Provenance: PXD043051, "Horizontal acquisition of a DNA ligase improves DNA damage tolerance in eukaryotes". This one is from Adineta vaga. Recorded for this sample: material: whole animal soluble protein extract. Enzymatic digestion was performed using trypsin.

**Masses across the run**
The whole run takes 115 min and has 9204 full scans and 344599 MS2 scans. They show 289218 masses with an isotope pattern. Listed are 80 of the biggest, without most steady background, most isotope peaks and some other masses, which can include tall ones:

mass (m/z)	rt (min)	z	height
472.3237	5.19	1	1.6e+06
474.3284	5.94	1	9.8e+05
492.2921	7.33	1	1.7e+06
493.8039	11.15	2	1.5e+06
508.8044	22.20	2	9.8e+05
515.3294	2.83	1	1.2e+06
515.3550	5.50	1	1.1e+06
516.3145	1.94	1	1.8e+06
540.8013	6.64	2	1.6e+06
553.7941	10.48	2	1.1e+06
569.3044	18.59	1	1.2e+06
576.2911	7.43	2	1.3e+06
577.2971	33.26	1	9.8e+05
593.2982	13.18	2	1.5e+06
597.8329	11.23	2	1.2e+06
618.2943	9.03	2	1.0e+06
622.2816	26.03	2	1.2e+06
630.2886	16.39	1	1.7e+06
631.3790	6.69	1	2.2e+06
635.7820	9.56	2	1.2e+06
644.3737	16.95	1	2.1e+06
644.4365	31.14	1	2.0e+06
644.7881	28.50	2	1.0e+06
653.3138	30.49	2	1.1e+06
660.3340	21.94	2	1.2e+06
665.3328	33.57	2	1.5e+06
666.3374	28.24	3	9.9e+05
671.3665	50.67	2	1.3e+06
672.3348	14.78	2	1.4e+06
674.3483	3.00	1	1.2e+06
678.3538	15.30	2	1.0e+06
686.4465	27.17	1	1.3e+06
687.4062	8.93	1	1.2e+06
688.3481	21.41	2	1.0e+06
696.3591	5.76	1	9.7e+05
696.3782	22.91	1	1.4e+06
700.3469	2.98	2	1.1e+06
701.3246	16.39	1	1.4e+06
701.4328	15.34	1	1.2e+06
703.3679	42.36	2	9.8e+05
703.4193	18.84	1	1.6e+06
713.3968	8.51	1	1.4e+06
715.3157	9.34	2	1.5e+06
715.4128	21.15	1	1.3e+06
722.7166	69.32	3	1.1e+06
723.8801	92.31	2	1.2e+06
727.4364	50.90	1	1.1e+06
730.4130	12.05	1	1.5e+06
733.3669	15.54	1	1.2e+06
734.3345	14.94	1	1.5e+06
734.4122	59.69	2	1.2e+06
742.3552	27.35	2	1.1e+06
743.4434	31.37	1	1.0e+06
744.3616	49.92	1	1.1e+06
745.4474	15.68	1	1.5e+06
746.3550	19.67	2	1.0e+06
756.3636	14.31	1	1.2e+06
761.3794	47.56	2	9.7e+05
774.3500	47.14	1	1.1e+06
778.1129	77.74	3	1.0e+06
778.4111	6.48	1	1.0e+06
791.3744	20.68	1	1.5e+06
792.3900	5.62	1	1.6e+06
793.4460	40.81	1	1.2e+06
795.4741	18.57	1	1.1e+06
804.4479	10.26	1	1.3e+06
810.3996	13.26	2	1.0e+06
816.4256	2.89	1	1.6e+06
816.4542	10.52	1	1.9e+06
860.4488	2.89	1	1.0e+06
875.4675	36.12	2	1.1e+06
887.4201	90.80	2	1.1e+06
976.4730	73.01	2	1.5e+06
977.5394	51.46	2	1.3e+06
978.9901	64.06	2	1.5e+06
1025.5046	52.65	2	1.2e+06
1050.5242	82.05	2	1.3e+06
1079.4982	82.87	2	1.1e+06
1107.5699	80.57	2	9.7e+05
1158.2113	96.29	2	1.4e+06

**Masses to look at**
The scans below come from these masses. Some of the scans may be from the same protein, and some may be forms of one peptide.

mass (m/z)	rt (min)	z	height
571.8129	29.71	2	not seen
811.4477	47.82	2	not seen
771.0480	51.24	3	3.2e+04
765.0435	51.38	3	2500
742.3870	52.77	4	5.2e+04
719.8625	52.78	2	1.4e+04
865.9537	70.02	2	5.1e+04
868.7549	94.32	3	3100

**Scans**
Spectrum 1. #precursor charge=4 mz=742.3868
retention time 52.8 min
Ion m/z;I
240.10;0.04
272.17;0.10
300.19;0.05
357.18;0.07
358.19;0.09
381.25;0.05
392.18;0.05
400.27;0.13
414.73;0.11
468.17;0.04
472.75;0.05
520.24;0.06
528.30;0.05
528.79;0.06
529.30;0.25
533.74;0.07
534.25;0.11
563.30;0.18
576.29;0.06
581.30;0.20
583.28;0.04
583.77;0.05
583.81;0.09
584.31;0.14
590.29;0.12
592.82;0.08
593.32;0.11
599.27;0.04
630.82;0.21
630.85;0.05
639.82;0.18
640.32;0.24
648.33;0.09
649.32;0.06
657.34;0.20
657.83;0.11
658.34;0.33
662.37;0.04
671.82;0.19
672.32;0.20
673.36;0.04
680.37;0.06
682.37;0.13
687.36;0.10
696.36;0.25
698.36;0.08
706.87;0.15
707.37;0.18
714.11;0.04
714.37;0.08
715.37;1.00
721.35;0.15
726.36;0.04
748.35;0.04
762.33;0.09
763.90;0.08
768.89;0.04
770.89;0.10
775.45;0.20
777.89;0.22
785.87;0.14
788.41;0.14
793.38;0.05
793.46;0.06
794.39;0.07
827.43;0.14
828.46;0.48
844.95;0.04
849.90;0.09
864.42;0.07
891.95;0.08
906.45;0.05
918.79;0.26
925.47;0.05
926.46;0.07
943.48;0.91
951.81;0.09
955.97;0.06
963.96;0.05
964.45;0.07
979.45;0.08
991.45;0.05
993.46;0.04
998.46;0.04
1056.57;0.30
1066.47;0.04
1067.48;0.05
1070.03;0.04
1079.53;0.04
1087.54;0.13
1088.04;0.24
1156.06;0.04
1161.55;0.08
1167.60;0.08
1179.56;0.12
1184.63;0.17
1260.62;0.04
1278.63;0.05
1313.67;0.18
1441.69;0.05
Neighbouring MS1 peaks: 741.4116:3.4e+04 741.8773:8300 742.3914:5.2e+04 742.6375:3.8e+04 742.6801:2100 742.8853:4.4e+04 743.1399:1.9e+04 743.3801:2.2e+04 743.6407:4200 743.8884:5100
Best match: IVSVEKHPDADSLYVEQIDLGEEKPR
Certainty: 99%
Matched peaks:
272.17 y2
300.19 b3
357.18 int(VEQ)
358.19 y6^2
381.25 b4-H2O
392.18 int(YVE)
400.27 y3
414.73 y7^2
520.24 int(YVEQ)
528.30 b5
528.79 y9^2
529.30 y4
583.81 y10-H2O^2
584.31 y10-NH3^2
592.82 y10^2
593.32 y10^2 13C
599.27 int(PDADSL)
630.82 b12-H2O^2
639.82 b12^2
640.32 b12^2 13C
648.33 y11-H2O^2
657.34 y11^2
687.36 b13-H2O^2
696.36 b13^2
706.87 y12^2
707.37 y12^2 13C
714.11 y25^4
714.37 y25^4 13C
715.37 y6
768.89 b14-H2O^2
775.45 b7-H2O
777.89 b14^2
788.41 y13^2
793.46 b7
827.43 b15^2
828.46 y7
844.95 y14^2
891.95 b16^2
918.79 y24^3
925.47 y8-H2O
926.46 y8-NH3
943.48 y8
951.81 y25^3
955.97 b17^2
1056.57 y9
1070.03 b19^2
1087.54 y19^2
1088.04 y19^2 13C
1156.06 y20^2
1167.60 y10-NH3
1184.63 y10
1260.62 b12-H2O
1278.63 b12
1313.67 y11

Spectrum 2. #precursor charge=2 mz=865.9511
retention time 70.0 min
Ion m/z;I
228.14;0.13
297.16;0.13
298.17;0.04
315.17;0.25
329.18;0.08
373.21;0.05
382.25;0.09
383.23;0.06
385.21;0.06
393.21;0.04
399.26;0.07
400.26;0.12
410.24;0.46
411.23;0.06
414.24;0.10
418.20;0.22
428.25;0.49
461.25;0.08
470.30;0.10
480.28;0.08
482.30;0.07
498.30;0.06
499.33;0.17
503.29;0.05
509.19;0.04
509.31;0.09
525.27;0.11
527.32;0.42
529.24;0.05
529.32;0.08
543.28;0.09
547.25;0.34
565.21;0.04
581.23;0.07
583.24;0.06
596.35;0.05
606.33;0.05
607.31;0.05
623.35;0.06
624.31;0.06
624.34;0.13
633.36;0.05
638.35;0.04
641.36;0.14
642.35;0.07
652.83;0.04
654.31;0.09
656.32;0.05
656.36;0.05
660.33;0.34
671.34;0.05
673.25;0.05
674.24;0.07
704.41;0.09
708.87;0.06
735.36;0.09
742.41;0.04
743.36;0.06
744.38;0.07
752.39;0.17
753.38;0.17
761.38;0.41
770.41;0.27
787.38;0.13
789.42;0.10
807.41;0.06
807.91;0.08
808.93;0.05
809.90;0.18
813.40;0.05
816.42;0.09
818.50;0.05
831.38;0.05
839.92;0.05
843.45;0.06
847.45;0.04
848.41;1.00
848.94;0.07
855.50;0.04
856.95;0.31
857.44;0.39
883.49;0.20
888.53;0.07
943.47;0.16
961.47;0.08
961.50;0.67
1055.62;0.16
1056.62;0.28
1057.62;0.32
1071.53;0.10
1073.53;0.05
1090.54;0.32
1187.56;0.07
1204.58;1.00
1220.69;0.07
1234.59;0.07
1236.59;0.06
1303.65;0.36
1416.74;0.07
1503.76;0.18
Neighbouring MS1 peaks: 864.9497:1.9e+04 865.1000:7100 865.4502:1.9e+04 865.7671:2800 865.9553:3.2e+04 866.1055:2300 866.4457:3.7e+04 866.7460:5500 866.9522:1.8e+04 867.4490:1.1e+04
Best match: VQSLVNELTSLENQ(deam)R
Certainty: 75%
Also possible: VQSLVNELTSLEN(deam)QR (25%)
Matched peaks (top candidate):
228.14 b2
297.16 b3-H2O
315.17 b3
329.18 int(QSL)
400.26 a4
410.24 b4-H2O
411.23 b4-NH3
414.24 int(SLVN)
418.20 y3
428.25 b4
499.33 a5
509.31 b5-H2O
527.32 b5
529.24 y4-H2O
547.25 y4
623.35 b6-H2O
624.34 b6-NH3
641.36 b6
660.33 y5
708.87 y12^2
742.41 a7
752.39 y13^2
753.38 b7-NH3
770.41 b7
807.41 y14-H2O^2
807.91 y14-NH3^2
816.42 y14^2
831.38 y7-NH3
848.41 y7
855.50 a8
856.95 precursor-H2O^2
857.44 precursor-NH3^2
883.49 b8
961.50 y8
1073.53 y9-NH3
1090.54 y9
1187.56 y10-NH3
1204.58 y10
1303.65 y11
1416.74 y12
1503.76 y13

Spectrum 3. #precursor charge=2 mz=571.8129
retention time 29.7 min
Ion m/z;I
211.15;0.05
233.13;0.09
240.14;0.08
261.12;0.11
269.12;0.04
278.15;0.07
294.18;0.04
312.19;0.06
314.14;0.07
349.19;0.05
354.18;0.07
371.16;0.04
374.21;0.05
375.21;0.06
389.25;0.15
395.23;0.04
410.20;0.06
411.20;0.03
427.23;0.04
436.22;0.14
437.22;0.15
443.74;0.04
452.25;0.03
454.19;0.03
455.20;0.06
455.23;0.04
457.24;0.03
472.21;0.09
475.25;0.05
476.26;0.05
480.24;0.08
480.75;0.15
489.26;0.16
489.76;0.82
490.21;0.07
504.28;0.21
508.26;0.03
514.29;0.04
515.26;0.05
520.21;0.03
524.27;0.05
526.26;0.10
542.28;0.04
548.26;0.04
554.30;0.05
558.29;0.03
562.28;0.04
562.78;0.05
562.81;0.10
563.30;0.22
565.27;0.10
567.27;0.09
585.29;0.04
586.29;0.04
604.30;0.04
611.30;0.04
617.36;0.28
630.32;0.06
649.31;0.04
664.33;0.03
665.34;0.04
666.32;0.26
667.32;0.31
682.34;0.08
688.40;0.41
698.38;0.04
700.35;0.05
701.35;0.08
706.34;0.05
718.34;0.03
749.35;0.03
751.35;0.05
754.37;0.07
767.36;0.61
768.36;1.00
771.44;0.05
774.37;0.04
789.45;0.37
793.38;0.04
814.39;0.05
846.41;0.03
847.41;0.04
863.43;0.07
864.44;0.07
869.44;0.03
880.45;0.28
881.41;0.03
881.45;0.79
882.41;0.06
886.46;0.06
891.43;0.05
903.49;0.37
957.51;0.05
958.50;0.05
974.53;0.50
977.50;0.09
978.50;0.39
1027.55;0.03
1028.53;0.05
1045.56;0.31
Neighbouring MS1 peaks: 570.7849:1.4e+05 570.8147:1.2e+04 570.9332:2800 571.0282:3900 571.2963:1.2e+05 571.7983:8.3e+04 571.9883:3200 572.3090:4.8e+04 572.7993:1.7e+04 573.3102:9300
Best match: PAANTAIDITR
Certainty: 99%
Matched peaks:
240.14 b3
354.18 b4
389.25 y3
395.23 y7^2
427.23 a5
437.22 b5-H2O
443.74 y8-NH3^2
452.25 y8^2
455.23 b5
504.28 y4
526.26 b6
562.81 precursor-H2O^2
563.30 precursor-NH3^2
617.36 y5
688.40 y6
754.37 b8
771.44 y7-H2O
789.45 y7
886.46 y8-NH3
903.49 y8
957.51 y9-NH3
974.53 y9
1027.55 y10-H2O
1028.53 y10-NH3
1045.56 y10

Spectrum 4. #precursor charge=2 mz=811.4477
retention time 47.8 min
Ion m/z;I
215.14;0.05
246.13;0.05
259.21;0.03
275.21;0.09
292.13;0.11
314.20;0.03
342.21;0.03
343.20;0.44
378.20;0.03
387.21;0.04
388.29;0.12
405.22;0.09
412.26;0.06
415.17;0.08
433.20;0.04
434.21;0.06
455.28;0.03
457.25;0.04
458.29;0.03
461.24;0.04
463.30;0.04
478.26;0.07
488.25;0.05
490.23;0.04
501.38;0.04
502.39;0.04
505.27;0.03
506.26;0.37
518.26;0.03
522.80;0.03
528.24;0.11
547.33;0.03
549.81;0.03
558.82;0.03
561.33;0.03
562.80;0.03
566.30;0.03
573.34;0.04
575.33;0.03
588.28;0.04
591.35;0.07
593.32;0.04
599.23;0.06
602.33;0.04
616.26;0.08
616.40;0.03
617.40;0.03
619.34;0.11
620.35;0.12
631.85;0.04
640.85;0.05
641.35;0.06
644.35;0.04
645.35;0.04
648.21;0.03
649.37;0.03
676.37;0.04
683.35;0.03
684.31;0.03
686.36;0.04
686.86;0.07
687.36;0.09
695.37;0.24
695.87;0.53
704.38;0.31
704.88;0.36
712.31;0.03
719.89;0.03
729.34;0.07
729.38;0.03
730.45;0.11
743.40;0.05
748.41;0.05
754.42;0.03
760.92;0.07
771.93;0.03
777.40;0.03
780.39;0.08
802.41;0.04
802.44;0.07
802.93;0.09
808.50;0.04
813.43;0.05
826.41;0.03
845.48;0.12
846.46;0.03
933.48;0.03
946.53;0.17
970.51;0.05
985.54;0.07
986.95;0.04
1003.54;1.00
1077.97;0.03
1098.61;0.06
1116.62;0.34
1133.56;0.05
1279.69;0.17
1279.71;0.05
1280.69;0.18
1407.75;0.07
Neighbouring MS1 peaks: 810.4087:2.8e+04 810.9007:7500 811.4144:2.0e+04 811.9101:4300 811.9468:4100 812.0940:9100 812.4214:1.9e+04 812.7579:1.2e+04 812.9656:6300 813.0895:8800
Best match: no confident match

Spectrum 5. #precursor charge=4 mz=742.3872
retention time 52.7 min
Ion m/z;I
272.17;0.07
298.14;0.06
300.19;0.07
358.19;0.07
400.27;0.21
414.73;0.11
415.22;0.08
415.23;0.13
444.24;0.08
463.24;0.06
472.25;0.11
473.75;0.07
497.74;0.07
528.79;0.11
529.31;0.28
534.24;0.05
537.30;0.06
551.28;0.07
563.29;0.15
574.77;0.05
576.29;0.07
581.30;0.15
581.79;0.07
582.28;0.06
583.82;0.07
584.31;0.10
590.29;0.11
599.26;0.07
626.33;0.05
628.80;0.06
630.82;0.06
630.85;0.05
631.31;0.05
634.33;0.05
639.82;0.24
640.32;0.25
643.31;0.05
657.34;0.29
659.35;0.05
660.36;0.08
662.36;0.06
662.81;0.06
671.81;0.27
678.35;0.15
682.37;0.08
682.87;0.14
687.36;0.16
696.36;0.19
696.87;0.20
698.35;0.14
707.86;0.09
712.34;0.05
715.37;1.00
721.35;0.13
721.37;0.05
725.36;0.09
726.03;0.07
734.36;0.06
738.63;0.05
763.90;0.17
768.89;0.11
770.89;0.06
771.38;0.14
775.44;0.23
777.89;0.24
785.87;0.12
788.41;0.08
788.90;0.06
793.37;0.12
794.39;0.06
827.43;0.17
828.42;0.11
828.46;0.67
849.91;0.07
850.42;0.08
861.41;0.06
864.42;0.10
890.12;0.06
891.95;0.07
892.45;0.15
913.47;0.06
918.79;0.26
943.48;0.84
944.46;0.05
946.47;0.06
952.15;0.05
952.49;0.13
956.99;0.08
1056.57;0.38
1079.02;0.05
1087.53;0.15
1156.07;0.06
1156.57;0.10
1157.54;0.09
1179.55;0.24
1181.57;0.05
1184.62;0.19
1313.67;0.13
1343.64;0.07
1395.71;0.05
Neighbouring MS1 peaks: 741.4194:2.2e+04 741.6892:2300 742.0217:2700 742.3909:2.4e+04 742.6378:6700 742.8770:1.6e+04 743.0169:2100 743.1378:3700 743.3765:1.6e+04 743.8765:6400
Same precursor as scan 1 and at about the same time. Recurring here: scan 1's y9^2, y10, y11, y11^2, y13^2, y19^2, y20^2 and y24^3.
Best match: IVSVEKHPDADSLYVEQIDLGEEKPR
Certainty: 99%
Matched peaks:
272.17 y2
300.19 b3
358.19 y6^2
400.27 y3
414.73 y7^2
415.22 int(VSVE)
444.24 int(SVEK)
463.24 y8-H2O^2
472.25 y8^2
528.79 y9^2
529.31 y4
584.31 y10-NH3^2
630.82 b12-H2O^2
631.31 b12-NH3^2
639.82 b12^2
640.32 b12^2 13C
657.34 y11^2
687.36 b13-H2O^2
696.36 b13^2
696.87 b13^2 13C
698.35 y6-NH3
715.37 y6
725.36 y19^3
768.89 b14-H2O^2
775.44 b7-H2O
777.89 b14^2
788.41 y13^2
827.43 b15^2
828.46 y7
891.95 b16^2
918.79 y24^3
943.48 y8
1056.57 y9
1079.02 y19-NH3^2
1087.53 y19^2
1156.07 y20^2
1156.57 y20^2 13C
1184.62 y10
1313.67 y11
1395.71 y12-NH3

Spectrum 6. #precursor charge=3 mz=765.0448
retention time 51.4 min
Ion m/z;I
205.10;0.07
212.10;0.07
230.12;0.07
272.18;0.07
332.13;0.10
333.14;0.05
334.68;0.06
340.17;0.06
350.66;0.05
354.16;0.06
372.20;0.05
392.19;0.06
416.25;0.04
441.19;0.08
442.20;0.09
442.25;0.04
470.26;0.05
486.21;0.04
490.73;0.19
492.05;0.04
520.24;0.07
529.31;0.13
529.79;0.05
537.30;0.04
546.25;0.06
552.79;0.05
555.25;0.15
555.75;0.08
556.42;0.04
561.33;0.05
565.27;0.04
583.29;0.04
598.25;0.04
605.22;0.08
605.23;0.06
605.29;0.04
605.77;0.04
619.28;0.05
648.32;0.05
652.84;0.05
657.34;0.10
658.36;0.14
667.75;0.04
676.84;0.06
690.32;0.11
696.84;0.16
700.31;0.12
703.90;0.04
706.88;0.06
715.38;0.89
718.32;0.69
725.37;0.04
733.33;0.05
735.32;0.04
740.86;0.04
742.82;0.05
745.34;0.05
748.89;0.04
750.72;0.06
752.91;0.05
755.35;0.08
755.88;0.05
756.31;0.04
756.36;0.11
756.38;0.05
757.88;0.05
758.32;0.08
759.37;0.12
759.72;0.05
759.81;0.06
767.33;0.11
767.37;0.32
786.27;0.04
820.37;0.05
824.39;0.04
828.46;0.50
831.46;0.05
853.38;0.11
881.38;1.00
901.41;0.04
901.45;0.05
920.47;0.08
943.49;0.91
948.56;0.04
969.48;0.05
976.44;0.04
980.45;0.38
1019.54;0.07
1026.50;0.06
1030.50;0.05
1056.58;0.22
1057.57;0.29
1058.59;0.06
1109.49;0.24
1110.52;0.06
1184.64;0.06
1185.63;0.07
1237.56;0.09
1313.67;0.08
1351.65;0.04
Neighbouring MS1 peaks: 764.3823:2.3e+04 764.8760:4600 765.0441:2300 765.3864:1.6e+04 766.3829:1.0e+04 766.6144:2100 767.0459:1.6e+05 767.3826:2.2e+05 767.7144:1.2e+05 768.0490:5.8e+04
Best match: HPDADS(-h2o)LYVEQIDLGEEKPR
Certainty: 30%
Also possible: HPD(-h2o)ADSLYVEQIDLGEEKPR (30%); HPDAD(-h2o)SLYVEQIDLGEEKPR (25%)
Matched peaks (top candidate):
332.13 b3-H2O
350.66 b7-H2O^2
441.19 b8^2
470.26 int(VEQI)
490.73 b9^2
520.24 int(YVEQ)
529.31 y4
546.25 b10-H2O^2
555.25 b10^2
605.23 b6
619.28 b11^2
657.34 y11^2
658.36 y5
690.32 a7
700.31 b7-H2O
706.88 y12^2
715.38 y6
718.32 b7
733.33 b13^2
759.37 precursor-NH3^3
828.46 y7
853.38 a8
881.38 b8
943.49 y8
980.45 b9
1056.58 y9
1109.49 b10
1184.64 y10
1185.63 y10 13C
1237.56 b11
1313.67 y11

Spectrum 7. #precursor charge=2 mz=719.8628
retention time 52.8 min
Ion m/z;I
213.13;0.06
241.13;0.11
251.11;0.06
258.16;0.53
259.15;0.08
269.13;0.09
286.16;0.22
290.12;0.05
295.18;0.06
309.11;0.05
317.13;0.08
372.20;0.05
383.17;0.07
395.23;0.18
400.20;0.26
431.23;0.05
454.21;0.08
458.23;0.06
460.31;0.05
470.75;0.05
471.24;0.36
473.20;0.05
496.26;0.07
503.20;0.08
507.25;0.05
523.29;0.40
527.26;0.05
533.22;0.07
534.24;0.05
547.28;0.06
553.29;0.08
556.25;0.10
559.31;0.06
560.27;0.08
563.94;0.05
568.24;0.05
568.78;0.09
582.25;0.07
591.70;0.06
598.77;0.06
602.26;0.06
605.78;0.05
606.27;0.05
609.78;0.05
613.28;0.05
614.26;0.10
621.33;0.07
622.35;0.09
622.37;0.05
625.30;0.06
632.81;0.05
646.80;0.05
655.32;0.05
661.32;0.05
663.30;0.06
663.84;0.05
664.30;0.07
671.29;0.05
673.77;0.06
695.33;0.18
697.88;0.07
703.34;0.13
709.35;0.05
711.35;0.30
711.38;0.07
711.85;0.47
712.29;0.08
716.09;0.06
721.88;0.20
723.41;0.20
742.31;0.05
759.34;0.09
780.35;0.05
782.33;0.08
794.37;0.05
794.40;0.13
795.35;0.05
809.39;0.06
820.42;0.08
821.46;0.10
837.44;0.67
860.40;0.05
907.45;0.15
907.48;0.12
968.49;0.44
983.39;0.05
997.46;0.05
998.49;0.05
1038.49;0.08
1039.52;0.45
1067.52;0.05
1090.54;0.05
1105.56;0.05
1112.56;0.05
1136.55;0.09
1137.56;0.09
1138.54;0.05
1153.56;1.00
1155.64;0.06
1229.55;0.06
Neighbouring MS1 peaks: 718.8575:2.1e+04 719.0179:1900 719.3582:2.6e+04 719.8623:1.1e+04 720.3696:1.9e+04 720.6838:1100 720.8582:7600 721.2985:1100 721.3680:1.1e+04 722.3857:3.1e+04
Best match: WVNAMNTVQTFK
Certainty: 99%
Matched peaks:
258.16 a2
286.16 b2
372.20 a3
383.17 b3-NH3
395.23 y3
400.20 b3
454.21 b4-NH3
471.24 b4
523.29 y4
568.78 y10-NH3^2
622.35 y5
711.35 precursor-NH3^2
711.85 precursor-NH3^2 13C
723.41 y6
820.42 y7-NH3
837.44 y7
968.49 y8
1039.52 y9
1136.55 y10-NH3
1137.56 y10-NH3 13C
1153.56 y10

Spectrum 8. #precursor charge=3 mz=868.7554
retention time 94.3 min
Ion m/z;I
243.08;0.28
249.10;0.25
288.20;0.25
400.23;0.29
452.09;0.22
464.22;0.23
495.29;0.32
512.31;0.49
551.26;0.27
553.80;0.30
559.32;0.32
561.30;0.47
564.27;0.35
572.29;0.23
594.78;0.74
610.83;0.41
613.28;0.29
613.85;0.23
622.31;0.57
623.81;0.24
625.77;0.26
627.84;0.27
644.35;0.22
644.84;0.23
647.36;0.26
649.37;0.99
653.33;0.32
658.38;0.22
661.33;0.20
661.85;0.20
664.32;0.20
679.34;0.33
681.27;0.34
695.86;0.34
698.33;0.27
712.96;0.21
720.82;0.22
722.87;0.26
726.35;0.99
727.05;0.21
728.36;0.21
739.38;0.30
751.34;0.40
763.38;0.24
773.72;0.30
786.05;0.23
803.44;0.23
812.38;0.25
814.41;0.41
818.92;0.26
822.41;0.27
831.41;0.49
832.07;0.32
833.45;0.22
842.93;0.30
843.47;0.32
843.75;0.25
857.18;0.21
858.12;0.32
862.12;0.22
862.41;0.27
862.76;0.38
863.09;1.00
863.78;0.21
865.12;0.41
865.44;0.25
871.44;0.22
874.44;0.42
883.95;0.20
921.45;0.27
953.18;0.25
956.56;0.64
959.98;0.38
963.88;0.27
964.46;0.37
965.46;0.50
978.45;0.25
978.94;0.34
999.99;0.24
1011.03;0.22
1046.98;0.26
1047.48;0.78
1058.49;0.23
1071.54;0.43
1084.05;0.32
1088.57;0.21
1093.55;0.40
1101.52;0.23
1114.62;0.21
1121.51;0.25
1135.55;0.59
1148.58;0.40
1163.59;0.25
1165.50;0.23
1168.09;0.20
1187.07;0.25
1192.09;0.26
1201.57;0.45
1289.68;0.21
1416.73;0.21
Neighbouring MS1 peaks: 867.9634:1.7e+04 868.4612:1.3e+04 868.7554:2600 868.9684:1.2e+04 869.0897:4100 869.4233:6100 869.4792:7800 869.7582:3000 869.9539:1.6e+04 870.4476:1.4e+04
Best match: IGDLLHTLQDFYSHSNWIEMGK
Certainty: 90%
Matched peaks:
464.22 y4
512.31 b5
551.26 y9^2
553.80 b10^2
594.78 y10^2
649.37 b6
763.38 y6
812.38 b14-NH3^2
862.76 precursor-H2O^3
863.09 precursor-NH3^3
921.45 b16^2
964.46 y8
978.45 y16^2
1046.98 y17^2
1088.57 b10-H2O
1101.52 y9
1135.55 b19^2
1416.73 b12

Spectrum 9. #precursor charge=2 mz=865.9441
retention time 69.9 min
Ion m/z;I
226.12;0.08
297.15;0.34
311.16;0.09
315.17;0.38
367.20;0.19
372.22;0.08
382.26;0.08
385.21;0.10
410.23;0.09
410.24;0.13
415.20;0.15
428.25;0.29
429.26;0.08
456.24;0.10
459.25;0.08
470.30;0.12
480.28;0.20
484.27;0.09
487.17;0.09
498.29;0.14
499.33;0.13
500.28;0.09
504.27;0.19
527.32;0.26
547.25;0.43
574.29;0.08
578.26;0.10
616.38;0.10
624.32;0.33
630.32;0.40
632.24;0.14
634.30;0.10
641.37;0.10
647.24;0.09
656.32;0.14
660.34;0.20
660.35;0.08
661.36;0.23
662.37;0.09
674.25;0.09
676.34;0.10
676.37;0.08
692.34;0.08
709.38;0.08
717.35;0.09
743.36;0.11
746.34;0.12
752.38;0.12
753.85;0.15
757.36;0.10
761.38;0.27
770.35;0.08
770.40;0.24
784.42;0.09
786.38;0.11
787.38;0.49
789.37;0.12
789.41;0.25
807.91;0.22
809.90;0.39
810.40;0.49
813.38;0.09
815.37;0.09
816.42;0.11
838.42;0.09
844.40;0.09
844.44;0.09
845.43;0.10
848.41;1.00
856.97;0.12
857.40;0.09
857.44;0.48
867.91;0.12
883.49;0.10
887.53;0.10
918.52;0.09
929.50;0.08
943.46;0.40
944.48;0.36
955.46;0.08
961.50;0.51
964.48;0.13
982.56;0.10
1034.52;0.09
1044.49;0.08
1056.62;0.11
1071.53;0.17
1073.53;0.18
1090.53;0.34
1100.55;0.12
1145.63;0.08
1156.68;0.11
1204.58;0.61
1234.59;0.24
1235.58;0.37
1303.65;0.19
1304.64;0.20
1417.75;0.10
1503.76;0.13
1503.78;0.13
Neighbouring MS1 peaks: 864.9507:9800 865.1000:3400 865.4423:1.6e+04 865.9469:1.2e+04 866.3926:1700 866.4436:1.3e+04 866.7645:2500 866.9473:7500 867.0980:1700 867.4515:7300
Best match: VQSLVNELTSLENQ(deam)R
Certainty: 75%
Also possible: VQSLVNELTSLEN(deam)QR (20%)
Matched peaks (top candidate):
297.15 b3-H2O
315.17 b3
410.24 b4-H2O
428.25 b4
456.24 int(LVNE)
499.33 a5
527.32 b5
547.25 y4
641.37 b6
660.34 y5
752.38 y13^2
770.40 b7
807.91 y14-NH3^2
816.42 y14^2
848.41 y7
857.44 precursor-NH3^2
883.49 b8
944.48 y8-NH3
961.50 y8
1090.53 y9
1204.58 y10
1303.65 y11
1503.76 y13

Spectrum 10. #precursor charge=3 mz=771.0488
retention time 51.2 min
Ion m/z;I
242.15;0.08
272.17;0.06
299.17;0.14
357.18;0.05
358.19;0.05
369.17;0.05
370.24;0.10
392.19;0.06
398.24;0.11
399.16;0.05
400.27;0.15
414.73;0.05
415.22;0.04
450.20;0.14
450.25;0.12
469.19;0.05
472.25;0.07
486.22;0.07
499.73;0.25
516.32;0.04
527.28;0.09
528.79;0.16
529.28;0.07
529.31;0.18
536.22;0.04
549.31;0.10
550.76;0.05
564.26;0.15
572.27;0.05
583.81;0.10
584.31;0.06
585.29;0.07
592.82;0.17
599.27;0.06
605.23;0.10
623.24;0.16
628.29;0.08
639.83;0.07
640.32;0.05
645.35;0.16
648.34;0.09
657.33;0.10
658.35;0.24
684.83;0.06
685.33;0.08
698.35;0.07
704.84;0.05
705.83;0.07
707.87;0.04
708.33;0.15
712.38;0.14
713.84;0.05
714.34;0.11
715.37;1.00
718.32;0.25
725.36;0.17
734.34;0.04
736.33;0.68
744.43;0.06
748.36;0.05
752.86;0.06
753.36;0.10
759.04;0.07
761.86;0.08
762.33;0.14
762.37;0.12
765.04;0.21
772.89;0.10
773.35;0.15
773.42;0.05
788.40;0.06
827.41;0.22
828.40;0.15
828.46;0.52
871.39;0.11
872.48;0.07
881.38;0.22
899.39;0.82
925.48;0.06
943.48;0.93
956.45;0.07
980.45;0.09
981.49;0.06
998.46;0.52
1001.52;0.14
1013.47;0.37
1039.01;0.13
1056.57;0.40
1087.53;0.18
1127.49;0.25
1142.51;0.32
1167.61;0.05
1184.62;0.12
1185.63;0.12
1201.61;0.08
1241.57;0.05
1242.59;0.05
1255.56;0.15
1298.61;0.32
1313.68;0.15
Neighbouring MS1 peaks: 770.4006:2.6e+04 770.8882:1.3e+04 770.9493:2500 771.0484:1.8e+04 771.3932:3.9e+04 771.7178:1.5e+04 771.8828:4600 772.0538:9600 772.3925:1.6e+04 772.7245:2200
Against scan 1, the neutral mass is about 655.39 Da lighter. The peaks in common include scan 1's y9, y9^2, y10, y10^2, y11, y11^2, y13^2 and y19^2. Moved by the same mass, divided by the ion's charge: scan 1's b12 to 623.24 (b6 here), b14^2 to 450.20 (b8^2 here), b15^2 to 499.73 (b9^2 here), b16^2 to 564.26 (b10^2 here), b17^2 to 628.29 (b11^2 here).
Best match: HPDADSLYVEQIDLGEEKPR
Certainty: 99%
Matched peaks:
242.15 int(QI)
272.17 y2
357.18 int(VEQ)
358.19 y6^2
400.27 y3
414.73 y7^2
450.20 b8^2
472.25 y8^2
486.22 int(EQID)
499.73 b9^2
528.79 y9^2
529.31 y4
536.22 b5
564.26 b10^2
583.81 y10-H2O^2
584.31 y10-NH3^2
592.82 y10^2
599.27 int(PDADSL)
605.23 b6-H2O
623.24 b6
628.29 b11^2
648.34 y11-H2O^2
657.33 y11^2
658.35 y5
684.83 b12^2
685.33 b12^2 13C
698.35 y6-NH3
708.33 a7
715.37 y6
718.32 b7-H2O
725.36 y19^3
736.33 b7
765.04 precursor-H2O^3
788.40 y13^2
828.46 y7
871.39 a8
881.38 b8-H2O
899.39 b8
925.48 y8-H2O
943.48 y8
980.45 b9-H2O
981.49 y17^2
998.46 b9
1039.01 y18^2
1056.57 y9
1087.53 y19^2
1127.49 b10
1167.61 y10-NH3
1184.62 y10
1185.63 y10 13C
1255.56 b11
1313.68 y11

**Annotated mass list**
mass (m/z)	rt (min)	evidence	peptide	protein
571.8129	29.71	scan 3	PAANTAIDITR	tRNA-binding domain-containing protein (A0A814ZPK5)
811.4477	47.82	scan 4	unknown	-
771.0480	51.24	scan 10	HPDADSLYVEQIDLGEEKPR	tRNA-binding domain-containing protein (A0A814ZPK5)
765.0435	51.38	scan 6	HPDADS(-h2o)LYVEQIDLGEEKPR (site uncertain)	tRNA-binding domain-containing protein (A0A814ZPK5)
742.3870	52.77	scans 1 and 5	IVSVEKHPDADSLYVEQIDLGEEKPR	tRNA-binding domain-containing protein (A0A814ZPK5)
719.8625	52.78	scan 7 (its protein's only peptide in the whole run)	WVNAMNTVQTFK	AB hydrolase-1 domain-containing protein (A0A814BGL6) (rests on one peptide)
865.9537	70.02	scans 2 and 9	VQSLVNELTSLENQ(deam)R (site uncertain)	tRNA-binding domain-containing protein (A0A814ZPK5)
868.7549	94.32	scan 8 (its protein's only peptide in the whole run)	IGDLLHTLQDFYSHSNWIEMGK	VWA7 N-terminal domain-containing protein (A0A819LHE3) (rests on one peptide)

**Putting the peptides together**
- Scans 1, 2, 3, 5, 6, 9 and 10: 4 peptides of tRNA-binding domain-containing protein (OKA104_LOCUS22046, A0A814ZPK5, Adineta steineri). These scans cover residues 50-64, 132-142 and 150-175 of its 300 residues.